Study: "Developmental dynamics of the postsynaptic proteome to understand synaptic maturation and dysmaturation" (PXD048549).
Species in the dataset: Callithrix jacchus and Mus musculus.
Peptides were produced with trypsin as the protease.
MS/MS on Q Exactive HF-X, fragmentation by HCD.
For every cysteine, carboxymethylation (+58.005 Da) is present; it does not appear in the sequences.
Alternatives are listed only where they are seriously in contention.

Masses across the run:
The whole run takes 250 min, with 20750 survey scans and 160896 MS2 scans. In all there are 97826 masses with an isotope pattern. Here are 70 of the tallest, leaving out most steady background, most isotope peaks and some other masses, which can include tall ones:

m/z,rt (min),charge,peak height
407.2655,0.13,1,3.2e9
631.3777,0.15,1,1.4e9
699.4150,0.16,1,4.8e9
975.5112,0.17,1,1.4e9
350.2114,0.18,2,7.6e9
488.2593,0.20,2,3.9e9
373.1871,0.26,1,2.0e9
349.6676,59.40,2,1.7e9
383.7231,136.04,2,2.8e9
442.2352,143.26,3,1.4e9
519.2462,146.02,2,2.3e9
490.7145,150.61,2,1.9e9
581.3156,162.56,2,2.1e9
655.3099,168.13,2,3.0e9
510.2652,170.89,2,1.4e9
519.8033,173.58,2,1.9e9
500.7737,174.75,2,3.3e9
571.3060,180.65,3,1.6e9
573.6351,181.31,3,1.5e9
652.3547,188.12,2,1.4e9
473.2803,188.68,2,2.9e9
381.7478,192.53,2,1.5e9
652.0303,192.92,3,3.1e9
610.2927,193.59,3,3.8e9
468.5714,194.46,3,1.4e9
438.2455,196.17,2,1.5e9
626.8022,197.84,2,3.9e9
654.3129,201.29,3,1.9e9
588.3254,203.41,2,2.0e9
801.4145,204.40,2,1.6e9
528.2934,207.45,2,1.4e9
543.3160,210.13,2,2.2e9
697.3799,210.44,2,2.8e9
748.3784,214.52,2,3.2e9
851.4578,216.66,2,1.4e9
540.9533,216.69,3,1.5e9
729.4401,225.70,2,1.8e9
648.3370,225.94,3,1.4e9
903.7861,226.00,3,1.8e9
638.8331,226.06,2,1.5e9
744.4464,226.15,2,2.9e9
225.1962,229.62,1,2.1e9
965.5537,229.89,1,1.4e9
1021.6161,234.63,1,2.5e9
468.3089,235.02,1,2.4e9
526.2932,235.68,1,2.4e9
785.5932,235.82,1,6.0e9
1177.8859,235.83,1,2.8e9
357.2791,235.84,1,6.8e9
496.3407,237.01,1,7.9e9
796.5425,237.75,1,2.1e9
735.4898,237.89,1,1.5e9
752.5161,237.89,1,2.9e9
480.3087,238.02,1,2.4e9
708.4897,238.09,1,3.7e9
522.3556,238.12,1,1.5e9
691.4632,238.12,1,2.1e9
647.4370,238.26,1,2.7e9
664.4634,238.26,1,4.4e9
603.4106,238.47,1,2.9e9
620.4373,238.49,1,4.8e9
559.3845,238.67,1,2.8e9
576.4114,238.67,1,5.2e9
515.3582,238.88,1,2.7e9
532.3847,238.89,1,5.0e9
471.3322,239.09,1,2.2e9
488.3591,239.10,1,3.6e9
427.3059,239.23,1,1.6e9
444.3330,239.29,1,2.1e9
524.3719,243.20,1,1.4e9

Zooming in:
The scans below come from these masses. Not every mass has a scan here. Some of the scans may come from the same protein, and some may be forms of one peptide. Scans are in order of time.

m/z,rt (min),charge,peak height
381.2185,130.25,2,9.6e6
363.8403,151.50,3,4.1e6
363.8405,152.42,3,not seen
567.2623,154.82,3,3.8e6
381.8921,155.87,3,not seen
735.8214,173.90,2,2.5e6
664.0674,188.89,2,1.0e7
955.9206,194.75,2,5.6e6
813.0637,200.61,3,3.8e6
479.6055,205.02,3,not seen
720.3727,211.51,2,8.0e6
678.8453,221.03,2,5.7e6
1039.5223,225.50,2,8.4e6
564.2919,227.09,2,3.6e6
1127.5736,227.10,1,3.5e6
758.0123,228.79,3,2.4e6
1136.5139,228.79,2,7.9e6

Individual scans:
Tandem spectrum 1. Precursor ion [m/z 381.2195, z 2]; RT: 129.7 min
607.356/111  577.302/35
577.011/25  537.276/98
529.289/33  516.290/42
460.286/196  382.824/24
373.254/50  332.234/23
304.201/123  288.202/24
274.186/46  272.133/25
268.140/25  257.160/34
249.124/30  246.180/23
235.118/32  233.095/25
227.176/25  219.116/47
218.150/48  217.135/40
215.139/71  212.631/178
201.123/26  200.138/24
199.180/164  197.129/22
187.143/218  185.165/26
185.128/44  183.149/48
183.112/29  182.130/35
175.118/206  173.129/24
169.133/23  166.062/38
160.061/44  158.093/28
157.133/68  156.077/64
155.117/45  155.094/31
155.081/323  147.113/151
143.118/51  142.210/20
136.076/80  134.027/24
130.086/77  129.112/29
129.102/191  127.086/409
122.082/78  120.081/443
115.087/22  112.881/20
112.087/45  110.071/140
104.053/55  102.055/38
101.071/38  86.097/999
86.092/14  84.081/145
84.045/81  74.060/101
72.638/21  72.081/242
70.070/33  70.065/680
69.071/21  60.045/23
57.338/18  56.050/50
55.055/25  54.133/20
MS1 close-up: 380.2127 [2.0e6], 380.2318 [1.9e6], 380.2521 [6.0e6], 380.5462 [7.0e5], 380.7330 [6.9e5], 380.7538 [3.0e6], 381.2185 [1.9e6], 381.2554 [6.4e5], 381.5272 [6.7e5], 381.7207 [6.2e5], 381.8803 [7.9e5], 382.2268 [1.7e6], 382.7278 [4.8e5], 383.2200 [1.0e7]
Candidate peptides:
#1 GPFSVVR (secure, 98%)
Source protein: Peripheral plasma membrane protein CASK (CASK, A0A2R8MUH7)
Labelled peaks: imm(S) 60.045; imm(P) 70.065; imm(V) 72.081; imm(R-NH3) 112.087; imm(F) 120.081; a2 127.086; imm(R) 129.112; b2 155.081; y1-NH3 158.093; y1 175.118; y2-NH3 257.160; y2 274.186; y3 373.254; y4 460.286; y5 607.356

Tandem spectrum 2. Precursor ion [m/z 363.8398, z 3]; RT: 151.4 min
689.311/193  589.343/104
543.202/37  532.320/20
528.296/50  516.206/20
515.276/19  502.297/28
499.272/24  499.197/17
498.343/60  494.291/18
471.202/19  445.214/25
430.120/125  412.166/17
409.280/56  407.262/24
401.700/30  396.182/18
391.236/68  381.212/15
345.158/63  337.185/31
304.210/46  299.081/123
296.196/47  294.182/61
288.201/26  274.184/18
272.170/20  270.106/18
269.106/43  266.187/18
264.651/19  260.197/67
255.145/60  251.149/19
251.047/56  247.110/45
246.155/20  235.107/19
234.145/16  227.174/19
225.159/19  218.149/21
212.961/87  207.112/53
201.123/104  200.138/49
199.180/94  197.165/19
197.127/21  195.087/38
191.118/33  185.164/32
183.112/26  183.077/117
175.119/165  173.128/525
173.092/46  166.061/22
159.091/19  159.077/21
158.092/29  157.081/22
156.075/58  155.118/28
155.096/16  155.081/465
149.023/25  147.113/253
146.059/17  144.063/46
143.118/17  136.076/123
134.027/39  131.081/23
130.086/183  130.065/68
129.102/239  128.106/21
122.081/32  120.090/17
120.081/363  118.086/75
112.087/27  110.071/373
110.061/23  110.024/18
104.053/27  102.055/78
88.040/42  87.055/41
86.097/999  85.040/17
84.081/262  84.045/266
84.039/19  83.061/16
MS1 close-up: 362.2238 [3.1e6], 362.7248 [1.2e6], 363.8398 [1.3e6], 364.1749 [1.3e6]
Candidate peptides:
#1 EASICHMLK (secure, 99%)
Source protein: Peripheral plasma membrane protein CASK (CASK, A0A2R8MUH7)
Labelled peaks: imm(E-H2O) 84.045; imm(K-NH3) 84.081; imm(L/I) 86.097; a1 102.055; imm(M) 104.053; imm(H) 110.071; y1-H2O 129.102; y1-NH3 130.086; y1 147.113; a2 173.092; b2-H2O 183.077; y2 260.197; y4²⁺ 264.651; b3-H2O 270.106; y5²⁺ 345.158; y3 391.236; y6²⁺ 401.700; ICH internal 412.166; CHM internal 430.120; y7²⁺ 445.214; SICH internal 499.197; y4 528.296; ICHM internal 543.202; y5 689.311

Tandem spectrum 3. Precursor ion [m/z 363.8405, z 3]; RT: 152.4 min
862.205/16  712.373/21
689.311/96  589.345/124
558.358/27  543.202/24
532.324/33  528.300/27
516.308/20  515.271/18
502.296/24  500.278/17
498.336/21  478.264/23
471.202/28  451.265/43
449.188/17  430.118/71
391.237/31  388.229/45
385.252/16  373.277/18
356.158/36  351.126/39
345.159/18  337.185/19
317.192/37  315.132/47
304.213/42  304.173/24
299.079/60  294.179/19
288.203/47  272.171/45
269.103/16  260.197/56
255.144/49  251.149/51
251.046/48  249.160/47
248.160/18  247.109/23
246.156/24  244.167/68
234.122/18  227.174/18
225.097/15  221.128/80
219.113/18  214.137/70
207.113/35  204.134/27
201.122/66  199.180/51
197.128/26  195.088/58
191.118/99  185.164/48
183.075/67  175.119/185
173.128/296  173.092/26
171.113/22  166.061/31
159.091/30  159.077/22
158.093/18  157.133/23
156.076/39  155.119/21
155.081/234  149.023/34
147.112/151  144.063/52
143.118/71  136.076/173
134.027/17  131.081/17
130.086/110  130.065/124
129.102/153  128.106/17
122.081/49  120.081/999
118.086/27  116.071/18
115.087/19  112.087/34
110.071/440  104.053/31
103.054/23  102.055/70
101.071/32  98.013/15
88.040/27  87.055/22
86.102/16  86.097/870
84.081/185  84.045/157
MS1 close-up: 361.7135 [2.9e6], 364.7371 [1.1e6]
Same precursor as scan 2. Shared peaks include that scan's y1, y2, y3, y4, y5 and y5²⁺.
Candidate peptides:
#1 EASICHMLK (secure, 99%)
Source protein: Peripheral plasma membrane protein CASK (CASK, A0A2R8MUH7)
Labelled peaks: imm(E-H2O) 84.045; imm(K-NH3) 84.081; imm(L/I) 86.097; a1 102.055; imm(M) 104.053; imm(H) 110.071; y1-H2O 129.102; y1-NH3 130.086; y1 147.112; a2 173.092; b2-H2O 183.075; y2 260.197; y5²⁺ 345.159; y3 391.237; CHM internal 430.118; y4 528.300; ICHM internal 543.202; y5 689.311

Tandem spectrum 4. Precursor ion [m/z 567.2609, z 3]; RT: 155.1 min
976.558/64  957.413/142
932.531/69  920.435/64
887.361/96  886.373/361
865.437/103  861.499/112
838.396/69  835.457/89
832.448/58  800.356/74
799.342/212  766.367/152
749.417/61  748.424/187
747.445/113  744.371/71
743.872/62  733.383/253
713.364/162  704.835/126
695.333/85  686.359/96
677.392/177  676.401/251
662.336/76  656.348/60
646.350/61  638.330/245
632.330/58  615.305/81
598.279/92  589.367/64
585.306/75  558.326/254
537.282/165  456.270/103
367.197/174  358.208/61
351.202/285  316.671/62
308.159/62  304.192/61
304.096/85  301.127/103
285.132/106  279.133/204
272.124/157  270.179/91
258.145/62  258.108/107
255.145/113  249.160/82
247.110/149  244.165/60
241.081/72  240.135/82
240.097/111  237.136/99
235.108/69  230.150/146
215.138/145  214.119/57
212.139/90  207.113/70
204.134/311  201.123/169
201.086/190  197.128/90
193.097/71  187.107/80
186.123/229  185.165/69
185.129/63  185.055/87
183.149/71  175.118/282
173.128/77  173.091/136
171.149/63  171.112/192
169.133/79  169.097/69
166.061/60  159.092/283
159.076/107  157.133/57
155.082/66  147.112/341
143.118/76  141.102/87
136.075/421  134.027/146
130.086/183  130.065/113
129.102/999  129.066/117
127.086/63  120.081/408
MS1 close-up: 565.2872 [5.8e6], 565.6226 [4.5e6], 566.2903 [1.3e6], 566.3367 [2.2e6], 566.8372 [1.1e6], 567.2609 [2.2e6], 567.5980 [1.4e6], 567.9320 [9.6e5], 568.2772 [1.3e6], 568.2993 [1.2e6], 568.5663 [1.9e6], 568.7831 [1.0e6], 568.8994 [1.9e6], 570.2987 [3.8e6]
Candidate peptides:
#1 TKQEQQASCTWFGK (secure, 99%)
Source protein: Peripheral plasma membrane protein CASK (CASK, A0A2R8MUH7)
Labelled peaks: imm(F) 120.081; y1-H2O 129.102; y1-NH3 130.086; y1 147.112; imm(W) 159.092; y2-H2O 186.123; y2-NH3 187.107; y2 204.134; b2-H2O 212.139; b2 230.150; b5²⁺ 308.159; y3 351.202; b3 358.208; y4 537.282; b5-NH3 598.279; b5 615.305; y5 638.330; y6 799.342; y7 886.373; y8 957.413

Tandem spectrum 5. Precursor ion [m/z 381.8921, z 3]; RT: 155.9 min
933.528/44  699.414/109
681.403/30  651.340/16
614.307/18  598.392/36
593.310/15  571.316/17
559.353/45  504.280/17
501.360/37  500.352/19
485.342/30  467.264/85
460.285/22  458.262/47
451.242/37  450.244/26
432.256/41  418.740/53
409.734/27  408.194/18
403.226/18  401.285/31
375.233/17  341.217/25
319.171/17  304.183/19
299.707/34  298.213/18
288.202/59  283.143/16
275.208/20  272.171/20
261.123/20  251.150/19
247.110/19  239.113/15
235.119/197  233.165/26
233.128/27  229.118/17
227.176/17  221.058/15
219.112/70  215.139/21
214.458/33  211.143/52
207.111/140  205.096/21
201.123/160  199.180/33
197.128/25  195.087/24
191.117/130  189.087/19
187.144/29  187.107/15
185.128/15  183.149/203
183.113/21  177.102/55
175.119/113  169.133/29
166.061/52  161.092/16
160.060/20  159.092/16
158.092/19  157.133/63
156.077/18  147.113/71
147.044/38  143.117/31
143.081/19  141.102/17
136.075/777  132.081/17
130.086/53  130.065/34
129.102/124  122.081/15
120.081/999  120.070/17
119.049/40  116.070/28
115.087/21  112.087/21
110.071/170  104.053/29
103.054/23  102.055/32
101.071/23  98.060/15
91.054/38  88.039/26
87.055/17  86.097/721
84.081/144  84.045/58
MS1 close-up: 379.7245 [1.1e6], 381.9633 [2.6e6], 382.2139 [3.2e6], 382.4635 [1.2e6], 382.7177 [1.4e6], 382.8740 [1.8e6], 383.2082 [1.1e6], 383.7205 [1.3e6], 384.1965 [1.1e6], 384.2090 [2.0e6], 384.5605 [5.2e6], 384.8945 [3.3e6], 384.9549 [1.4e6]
Candidate peptides:
#1 PIPHTTRPPK (favoured, 70%)
Source protein: Peripheral plasma membrane protein CASK (CASK, A0A2R8MUH7), if the peptide is right
Labelled peaks: imm(K-NH3) 84.081; imm(L/I) 86.097; imm(H) 110.071; imm(R-NH3) 112.087; y1-H2O 129.102; y1-NH3 130.086; y1 147.113; a2 183.149; b2 211.143; y3 341.217; y7-H2O²⁺ 409.734; y7²⁺ 418.740; y8-H2O²⁺ 458.262; y8²⁺ 467.264; PHTTR internal 593.310; y6-H2O 681.403; y6 699.414; y8 933.528

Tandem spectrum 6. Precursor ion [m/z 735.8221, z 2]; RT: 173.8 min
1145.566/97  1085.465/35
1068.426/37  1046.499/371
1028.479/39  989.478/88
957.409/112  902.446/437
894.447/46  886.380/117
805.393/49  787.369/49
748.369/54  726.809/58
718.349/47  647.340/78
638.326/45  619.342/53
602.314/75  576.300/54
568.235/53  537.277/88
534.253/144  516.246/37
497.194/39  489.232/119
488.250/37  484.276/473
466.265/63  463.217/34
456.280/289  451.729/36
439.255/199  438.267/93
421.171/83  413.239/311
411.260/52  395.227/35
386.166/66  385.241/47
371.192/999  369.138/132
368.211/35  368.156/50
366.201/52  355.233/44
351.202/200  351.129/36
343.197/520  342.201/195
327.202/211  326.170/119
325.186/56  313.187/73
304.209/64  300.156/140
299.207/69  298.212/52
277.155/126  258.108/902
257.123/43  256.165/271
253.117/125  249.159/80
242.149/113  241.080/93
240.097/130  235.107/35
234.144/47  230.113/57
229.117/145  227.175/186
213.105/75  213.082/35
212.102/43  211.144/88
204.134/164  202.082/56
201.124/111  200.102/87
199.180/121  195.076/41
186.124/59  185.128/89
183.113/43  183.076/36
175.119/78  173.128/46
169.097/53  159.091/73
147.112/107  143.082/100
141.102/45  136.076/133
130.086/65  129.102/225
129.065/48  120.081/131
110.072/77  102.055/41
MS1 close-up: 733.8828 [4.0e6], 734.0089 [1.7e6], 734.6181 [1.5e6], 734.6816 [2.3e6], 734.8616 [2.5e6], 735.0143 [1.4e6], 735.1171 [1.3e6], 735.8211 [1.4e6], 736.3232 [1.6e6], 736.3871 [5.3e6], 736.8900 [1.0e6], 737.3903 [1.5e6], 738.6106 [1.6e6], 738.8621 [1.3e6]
Compared with scan 4, this peptide measures about 229.13 Da lighter. Shared peaks include that scan's y1, y2, y3, y4, y5, y7 and y8. Moved by the same mass: that scan's b5 to 386.166 (b3 here).
Candidate peptides:
#1 QEQQASCTWFGK (secure, 99%)
Source protein: Peripheral plasma membrane protein CASK (CASK, A0A2R8MUH7)
Labelled peaks: imm(E) 102.055; imm(F) 120.081; y1-H2O 129.102; y1-NH3 130.086; y1 147.112; imm(W) 159.091; y2-H2O 186.124; y2 204.134; a2 230.113; b2-H2O 240.097; b2-NH3 241.080; b2 258.108; y3 351.202; b3-H2O 368.156; b3-NH3 369.138; b3 386.166; b4-NH3 497.194; y4 537.277; b5-NH3 568.235; y5 638.326; precursor-H2O²⁺ 726.809; y7 886.380; y8 957.409; y9 1085.465

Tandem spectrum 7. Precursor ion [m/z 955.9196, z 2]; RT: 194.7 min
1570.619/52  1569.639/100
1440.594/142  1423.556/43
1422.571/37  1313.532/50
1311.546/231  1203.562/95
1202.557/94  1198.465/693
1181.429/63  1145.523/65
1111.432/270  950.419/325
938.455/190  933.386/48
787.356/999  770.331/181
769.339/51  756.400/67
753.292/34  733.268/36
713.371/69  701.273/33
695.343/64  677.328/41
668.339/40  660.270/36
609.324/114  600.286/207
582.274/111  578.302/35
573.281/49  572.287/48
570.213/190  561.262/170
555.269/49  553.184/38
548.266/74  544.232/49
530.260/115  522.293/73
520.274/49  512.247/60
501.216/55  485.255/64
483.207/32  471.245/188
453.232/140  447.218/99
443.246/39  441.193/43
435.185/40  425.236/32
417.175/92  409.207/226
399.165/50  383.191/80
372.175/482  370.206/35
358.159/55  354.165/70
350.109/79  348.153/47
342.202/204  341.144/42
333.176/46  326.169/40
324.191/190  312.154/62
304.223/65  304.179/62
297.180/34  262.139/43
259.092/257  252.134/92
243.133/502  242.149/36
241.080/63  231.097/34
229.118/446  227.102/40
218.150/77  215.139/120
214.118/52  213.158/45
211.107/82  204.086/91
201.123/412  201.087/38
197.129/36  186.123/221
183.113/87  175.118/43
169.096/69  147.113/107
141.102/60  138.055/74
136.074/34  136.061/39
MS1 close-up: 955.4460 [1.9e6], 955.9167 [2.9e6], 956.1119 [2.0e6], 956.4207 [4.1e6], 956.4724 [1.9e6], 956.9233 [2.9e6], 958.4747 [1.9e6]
Candidate peptides:
#1 EVLEEISCYPENNDAK (secure, 99%)
Source protein: Peripheral plasma membrane protein CASK (CASK, A0A2R8MUH7)
Labelled peaks: imm(Y) 136.074; y1 147.113; a2 201.123; b2-H2O 211.107; VL internal 213.158; LE-CO internal 215.139; y2 218.150; PE internal 227.102; b2 229.118; EE-CO internal 231.097; EE-H2O internal 241.080; LE internal 243.133; EE internal 259.092; b3-H2O 324.191; y3 333.176; PEN internal 341.144; b3 342.202; LEE-H2O internal 354.165; LEE internal 372.175; a4 443.246; y4 447.218; b4-H2O 453.232; b4 471.245; y5-NH3 544.232; y5 561.262; PENND internal 570.213; b5-H2O 582.274; b5 600.286; b6 713.371; y7-H2O 769.339; y7-NH3 770.331; y7 787.356; y8-NH3 933.386; y8 950.419; y9 1111.432; y10-NH3 1181.429; y10 1198.465; y11 1311.546; y12-H2O 1422.571; y12-NH3 1423.556; y12 1440.594; y13 1569.639

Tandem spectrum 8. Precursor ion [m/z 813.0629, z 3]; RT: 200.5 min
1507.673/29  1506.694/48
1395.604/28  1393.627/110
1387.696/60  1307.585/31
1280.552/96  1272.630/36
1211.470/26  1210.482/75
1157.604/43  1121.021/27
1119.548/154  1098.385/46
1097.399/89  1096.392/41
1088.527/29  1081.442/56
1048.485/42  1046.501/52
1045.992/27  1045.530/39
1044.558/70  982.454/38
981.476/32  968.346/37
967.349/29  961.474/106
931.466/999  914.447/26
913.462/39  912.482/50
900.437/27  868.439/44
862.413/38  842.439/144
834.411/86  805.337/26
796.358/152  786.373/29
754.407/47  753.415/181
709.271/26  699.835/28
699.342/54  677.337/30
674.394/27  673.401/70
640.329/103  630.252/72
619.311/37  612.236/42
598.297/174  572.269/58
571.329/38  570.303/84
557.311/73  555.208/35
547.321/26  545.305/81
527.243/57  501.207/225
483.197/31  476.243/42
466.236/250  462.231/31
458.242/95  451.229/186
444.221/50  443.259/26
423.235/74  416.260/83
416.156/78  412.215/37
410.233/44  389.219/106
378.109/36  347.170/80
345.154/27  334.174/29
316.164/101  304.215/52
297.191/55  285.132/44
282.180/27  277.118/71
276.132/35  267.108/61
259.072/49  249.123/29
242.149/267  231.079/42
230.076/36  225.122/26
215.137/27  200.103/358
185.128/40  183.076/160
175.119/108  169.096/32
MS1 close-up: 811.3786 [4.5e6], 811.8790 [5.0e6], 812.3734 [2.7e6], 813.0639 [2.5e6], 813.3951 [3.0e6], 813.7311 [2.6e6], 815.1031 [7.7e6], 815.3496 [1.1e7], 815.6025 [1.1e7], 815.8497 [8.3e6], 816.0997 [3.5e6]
Candidate peptides:
#1 AQFEYDPAKDDLIPCKEAGIR (secure, 99%)
Source protein: Peripheral plasma membrane protein CASK (CASK, A0A2R8MUH7)
Labelled peaks: PA internal 169.096; y1 175.119; b2-NH3 183.076; b2 200.103; PC-CO internal 231.079; AGI internal 242.149; FE-CO internal 249.123; PC internal 259.072; QF internal 276.132; FE internal 277.118; PAK internal 297.191; b3 347.170; DPAK internal 412.215; y4 416.260; y8²⁺ 466.236; PAKDD internal 527.243; y5 545.305; FEYD internal 555.208; PAKDDL internal 640.329; y6 673.401; y7 834.411; y15²⁺ 842.439; y8-H2O 913.462; y8-NH3 914.447; y8 931.466; y17²⁺ 981.476; y9 1044.558; y18²⁺ 1045.992; y18²⁺+i 1046.501; y19²⁺ 1119.548; b11 1280.552; y12 1387.696; b12 1393.627; b13 1506.694

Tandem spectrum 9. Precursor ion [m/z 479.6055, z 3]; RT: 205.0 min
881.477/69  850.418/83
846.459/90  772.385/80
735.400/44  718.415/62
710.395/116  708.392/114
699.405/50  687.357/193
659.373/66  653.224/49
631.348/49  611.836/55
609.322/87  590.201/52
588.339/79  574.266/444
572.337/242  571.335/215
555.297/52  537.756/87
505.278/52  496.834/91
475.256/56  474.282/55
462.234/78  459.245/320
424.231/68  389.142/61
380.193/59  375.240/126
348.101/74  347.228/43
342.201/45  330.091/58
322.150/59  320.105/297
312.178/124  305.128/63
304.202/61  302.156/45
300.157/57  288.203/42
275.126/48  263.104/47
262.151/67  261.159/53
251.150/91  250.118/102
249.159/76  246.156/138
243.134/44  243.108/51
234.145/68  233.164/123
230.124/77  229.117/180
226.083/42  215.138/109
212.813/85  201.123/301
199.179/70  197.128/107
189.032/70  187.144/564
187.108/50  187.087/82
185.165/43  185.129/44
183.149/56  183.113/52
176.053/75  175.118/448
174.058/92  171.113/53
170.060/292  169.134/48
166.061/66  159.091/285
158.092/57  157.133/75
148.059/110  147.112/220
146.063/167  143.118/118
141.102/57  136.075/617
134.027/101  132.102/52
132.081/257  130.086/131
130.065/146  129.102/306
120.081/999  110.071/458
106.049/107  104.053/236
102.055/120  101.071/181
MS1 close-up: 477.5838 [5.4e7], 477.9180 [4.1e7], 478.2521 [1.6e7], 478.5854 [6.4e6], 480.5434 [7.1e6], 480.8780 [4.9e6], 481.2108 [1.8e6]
Candidate peptides:
#1 TLLDLYDKINTK (favoured, 65%)
Source protein: Peripheral plasma membrane protein CASK (CASK, A0A2R8MUH7), if the peptide is right
Labelled peaks: y1-H2O 129.102; y1-NH3 130.086; imm(Y) 136.075; y1 147.112; a2 187.144; b2-H2O 197.128; b2 215.138; y9²⁺ 555.297; y10²⁺ 611.836; y11-H2O²⁺ 659.373; y6 718.415; y7 881.477

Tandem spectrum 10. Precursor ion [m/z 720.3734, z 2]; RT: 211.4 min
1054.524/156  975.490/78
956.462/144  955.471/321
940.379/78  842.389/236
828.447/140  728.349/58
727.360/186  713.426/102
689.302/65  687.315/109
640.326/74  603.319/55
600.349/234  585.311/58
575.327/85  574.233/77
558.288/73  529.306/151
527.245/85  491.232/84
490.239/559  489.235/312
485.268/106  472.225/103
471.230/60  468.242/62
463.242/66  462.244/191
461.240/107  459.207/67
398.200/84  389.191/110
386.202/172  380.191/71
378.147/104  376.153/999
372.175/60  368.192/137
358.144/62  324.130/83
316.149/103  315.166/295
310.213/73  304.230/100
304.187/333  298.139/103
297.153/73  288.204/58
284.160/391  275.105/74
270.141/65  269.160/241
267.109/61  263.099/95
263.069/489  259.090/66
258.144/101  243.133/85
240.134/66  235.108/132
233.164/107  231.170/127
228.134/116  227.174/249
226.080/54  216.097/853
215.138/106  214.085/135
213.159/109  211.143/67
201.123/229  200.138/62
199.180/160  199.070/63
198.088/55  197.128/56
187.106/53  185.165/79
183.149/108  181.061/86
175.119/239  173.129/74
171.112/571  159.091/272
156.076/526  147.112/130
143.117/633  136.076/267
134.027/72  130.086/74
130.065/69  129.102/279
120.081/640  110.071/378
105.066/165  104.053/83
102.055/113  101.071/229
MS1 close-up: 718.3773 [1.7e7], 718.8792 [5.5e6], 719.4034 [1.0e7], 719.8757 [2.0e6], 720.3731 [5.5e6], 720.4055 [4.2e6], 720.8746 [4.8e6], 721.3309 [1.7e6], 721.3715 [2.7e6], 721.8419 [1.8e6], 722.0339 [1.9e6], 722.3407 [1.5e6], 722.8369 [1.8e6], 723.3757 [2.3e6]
Candidate peptides:
#1 AVSQVLDSLEEIH (secure, 99%)
Source protein: Peripheral plasma membrane protein CASK (CASK, A0A2R8MUH7)
Labelled peaks: imm(Q) 101.071; imm(E) 102.055; imm(H) 110.071; a2 143.117; y1 156.076; b2 171.112; b3-H2O 240.134; b3 258.144; y2 269.160; VSQ-H2O internal 297.153; LDS-H2O internal 298.139; VSQ internal 315.166; LDS internal 316.149; b4-H2O 368.192; LEE internal 372.175; y3-H2O 380.191; b4 386.202; y3 398.200; SLEE internal 459.207; b5-NH3 468.242; b5 485.268; y4 527.245; y5 640.326; y6 727.360; y7 842.389; y8 955.471

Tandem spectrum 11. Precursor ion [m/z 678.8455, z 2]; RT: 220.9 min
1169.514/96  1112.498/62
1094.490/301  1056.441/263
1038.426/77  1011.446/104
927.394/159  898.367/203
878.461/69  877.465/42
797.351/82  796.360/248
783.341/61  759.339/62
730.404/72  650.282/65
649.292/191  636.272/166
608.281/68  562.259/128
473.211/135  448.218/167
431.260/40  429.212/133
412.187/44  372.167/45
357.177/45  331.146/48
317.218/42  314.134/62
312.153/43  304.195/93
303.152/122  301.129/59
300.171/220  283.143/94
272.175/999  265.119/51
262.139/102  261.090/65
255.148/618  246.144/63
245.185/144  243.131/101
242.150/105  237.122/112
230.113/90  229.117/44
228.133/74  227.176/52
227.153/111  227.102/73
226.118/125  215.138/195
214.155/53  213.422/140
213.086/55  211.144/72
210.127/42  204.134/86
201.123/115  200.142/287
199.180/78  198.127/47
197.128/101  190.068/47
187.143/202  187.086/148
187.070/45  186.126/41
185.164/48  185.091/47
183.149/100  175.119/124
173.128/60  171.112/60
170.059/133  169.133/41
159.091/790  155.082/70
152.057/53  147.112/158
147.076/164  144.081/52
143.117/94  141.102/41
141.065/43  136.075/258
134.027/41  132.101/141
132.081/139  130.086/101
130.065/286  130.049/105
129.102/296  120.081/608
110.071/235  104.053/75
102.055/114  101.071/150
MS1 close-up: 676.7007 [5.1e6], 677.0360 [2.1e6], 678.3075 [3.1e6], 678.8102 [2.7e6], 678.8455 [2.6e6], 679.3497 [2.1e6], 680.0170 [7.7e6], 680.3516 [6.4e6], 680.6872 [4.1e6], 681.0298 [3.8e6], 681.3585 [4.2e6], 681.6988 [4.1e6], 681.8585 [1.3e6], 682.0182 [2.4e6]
Candidate peptides:
#1 TYAHYFDLTII (probable, 95%)
Source protein: Peripheral plasma membrane protein CASK (CASK, A0A2R8MUH7)
Labelled peaks: imm(H) 110.071; imm(F) 120.081; y1 132.101; imm(Y) 136.075; y2-H2O 227.176; a2 237.122; y2 245.185; b2 265.119; b4 473.211; a5 608.281; b5 636.272; b6 783.341; b7 898.367; b8 1011.446; b9-H2O 1094.490; b9 1112.498

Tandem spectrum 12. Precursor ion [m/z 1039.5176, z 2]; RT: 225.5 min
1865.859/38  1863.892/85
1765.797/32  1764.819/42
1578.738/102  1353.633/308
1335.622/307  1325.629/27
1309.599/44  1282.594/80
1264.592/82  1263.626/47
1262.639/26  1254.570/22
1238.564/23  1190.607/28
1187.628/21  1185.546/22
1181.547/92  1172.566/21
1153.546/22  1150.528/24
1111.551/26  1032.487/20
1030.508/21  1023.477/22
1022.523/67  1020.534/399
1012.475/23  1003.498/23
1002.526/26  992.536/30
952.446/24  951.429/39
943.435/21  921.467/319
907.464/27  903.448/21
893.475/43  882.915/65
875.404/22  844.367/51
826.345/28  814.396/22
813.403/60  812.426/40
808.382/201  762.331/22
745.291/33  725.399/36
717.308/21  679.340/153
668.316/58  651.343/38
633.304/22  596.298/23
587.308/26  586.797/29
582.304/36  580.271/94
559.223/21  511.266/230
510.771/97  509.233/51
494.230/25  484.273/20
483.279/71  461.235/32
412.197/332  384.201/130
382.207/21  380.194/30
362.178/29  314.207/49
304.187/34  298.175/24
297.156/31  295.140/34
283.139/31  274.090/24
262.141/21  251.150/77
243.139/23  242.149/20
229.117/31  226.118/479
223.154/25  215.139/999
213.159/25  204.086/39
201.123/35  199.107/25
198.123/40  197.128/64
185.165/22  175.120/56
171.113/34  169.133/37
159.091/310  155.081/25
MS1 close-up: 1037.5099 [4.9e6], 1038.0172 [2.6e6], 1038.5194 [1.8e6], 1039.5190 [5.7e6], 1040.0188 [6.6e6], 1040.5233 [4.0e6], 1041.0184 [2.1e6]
Candidate peptides:
#1 HLEEAVELVCTAPQWVPV (secure, 99%)
Source protein: Peripheral plasma membrane protein CASK (CASK, A0A2R8MUH7)
Labelled peaks: imm(W) 159.091; AV internal 171.113; LV-CO internal 185.165; y2-H2O 197.128; PQ-CO internal 198.123; VE-CO internal 201.123; LV internal 213.159; y2 215.139; a2 223.154; PQ internal 226.118; VE internal 229.117; b2 251.150; APQ internal 297.156; y3 314.207; b3-H2O 362.178; b3 380.194; PQW internal 412.197; b4 509.233; b9²⁺ 510.771; PQWV internal 511.266; b5 580.271; a6 651.343; b12-H2O²⁺ 668.316; b6 679.340; y6 725.399; b7 808.382; b15²⁺ 882.915; a8 893.475; b8-H2O 903.448; b8 921.467; a9 992.536; b9-H2O 1002.526; b9 1020.534; precursor-H2O²⁺ 1030.508; b10 1181.547; b11-H2O 1264.592; b11 1282.594; b12-H2O 1335.622; b12 1353.633; b14 1578.738; b15 1764.819; b16 1863.892

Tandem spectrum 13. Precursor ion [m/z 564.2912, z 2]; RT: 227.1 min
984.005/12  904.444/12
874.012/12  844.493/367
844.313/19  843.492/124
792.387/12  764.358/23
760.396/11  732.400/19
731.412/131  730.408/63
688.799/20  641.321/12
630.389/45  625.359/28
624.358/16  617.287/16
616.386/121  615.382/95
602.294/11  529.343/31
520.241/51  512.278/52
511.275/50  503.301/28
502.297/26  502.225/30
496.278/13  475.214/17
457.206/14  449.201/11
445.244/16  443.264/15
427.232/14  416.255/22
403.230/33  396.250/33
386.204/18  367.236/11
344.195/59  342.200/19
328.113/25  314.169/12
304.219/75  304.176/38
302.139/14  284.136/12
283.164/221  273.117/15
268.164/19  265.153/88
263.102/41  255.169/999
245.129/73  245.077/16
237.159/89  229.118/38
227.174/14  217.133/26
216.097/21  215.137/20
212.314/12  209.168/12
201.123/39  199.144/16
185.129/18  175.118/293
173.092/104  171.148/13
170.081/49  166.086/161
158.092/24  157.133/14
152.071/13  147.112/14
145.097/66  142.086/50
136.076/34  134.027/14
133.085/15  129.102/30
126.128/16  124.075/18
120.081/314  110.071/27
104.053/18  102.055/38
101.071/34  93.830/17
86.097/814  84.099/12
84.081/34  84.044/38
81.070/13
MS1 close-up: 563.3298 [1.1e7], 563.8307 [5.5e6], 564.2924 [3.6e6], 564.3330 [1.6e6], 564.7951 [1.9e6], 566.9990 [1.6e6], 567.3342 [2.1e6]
Candidate peptides:
#1 TAEFAPFVVF (probable, 90%)
Source protein: Peripheral plasma membrane protein CASK (CASK, A0A2R8MUH7)
Labelled peaks: imm(E-H2O) 84.044; imm(E) 102.055; imm(F) 120.081; a2 145.097; y1 166.086; b2 173.092; y2 265.153; b3 302.139; b4 449.201; b5-H2O 502.225; b5 520.241; b6 617.287; b7 764.358

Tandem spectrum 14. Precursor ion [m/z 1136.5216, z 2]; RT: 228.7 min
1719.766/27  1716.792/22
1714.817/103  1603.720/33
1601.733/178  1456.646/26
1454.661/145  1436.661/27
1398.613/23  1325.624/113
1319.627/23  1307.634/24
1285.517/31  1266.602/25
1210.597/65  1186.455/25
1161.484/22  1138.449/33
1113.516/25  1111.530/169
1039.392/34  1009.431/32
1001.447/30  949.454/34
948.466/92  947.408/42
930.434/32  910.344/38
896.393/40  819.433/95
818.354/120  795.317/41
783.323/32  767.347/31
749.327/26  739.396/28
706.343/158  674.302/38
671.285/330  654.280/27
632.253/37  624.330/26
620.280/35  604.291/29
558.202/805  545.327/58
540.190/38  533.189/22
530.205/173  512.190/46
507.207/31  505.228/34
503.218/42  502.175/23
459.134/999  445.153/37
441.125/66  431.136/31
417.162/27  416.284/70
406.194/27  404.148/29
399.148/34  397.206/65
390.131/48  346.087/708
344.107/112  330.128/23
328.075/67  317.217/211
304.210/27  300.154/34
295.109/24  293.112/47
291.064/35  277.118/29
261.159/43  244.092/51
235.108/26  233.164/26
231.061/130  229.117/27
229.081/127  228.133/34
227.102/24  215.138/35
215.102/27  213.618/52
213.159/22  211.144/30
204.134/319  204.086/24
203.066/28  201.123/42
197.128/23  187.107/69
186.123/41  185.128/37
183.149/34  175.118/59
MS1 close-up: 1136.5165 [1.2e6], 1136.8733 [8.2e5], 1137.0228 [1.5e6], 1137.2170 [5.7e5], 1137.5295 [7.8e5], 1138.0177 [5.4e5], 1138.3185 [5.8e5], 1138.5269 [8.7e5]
Candidate peptides:
#1 (ac)-ADDDVLFEDVYELCEVIGK (probable, 90%)
Source protein: Peripheral plasma membrane protein CASK (CASK, A0A2R8MUH7)
Labelled peaks: y2-H2O 186.123; y2-NH3 187.107; EV-CO internal 201.123; DD-CO internal 203.066; y2 204.134; VL internal 213.159; DV internal 215.102; b2 229.081; EV internal 229.117; DD internal 231.061; LF-CO internal 233.164; LF internal 261.159; FE internal 277.118; CE internal 291.064; YE internal 293.112; y3 317.217; DDV internal 330.128; b3 344.107; DDD internal 346.087; CEV internal 390.131; ELC internal 404.148; YEL internal 406.194; y4 416.284; a4 431.136; b4-H2O 441.125; DDDV internal 445.153; b4 459.134; LCEV internal 503.218; LFED internal 505.228; EDVY internal 507.207; a5 530.205; ELCE internal 533.189; b5-H2O 540.190; y5 545.327; b5 558.202; b6 671.285; y6 706.343; b7 818.354; y8 948.466; y9 1111.530; b10 1161.484; y10 1210.597; y11 1325.624; y12-H2O 1436.661; y12 1454.661; y13 1601.733; y14 1714.817

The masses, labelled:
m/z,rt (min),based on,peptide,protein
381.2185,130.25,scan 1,GPFSVVR,CASK
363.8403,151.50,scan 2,EASICHMLK,CASK
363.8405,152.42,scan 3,EASICHMLK,CASK
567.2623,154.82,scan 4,TKQEQQASCTWFGK,CASK
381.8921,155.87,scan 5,PIPHTTRPPK (uncertain),"CASK, if the peptide is right"
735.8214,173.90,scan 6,QEQQASCTWFGK,CASK
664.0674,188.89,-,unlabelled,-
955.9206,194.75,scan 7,EVLEEISCYPENNDAK,CASK
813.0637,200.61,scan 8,AQFEYDPAKDDLIPCKEAGIR,CASK
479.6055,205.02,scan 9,TLLDLYDKINTK (uncertain),"CASK, if the peptide is right"
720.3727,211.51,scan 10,AVSQVLDSLEEIH,CASK
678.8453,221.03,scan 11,TYAHYFDLTII,CASK
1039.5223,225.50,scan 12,HLEEAVELVCTAPQWVPV,CASK
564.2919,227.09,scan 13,TAEFAPFVVF,CASK
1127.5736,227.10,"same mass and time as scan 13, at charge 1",TAEFAPFVVF,CASK
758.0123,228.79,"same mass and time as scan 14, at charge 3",(ac)-ADDDVLFEDVYELCEVIGK,CASK
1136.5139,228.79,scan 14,(ac)-ADDDVLFEDVYELCEVIGK,CASK

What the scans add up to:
- Scans 1, 2, 3, 4, 6, 7, 8, 10, 11, 12, 13 and 14: 11 peptides of Peripheral plasma membrane protein CASK (CASK, A0A2R8MUH7). These scans cover residues 2-27, 62-70, 346-358, 411-426, 607-627, 678-691, 830-839, 868-878 and 888-905 of its 909 residues. Scans 5 and 9 may belong here too.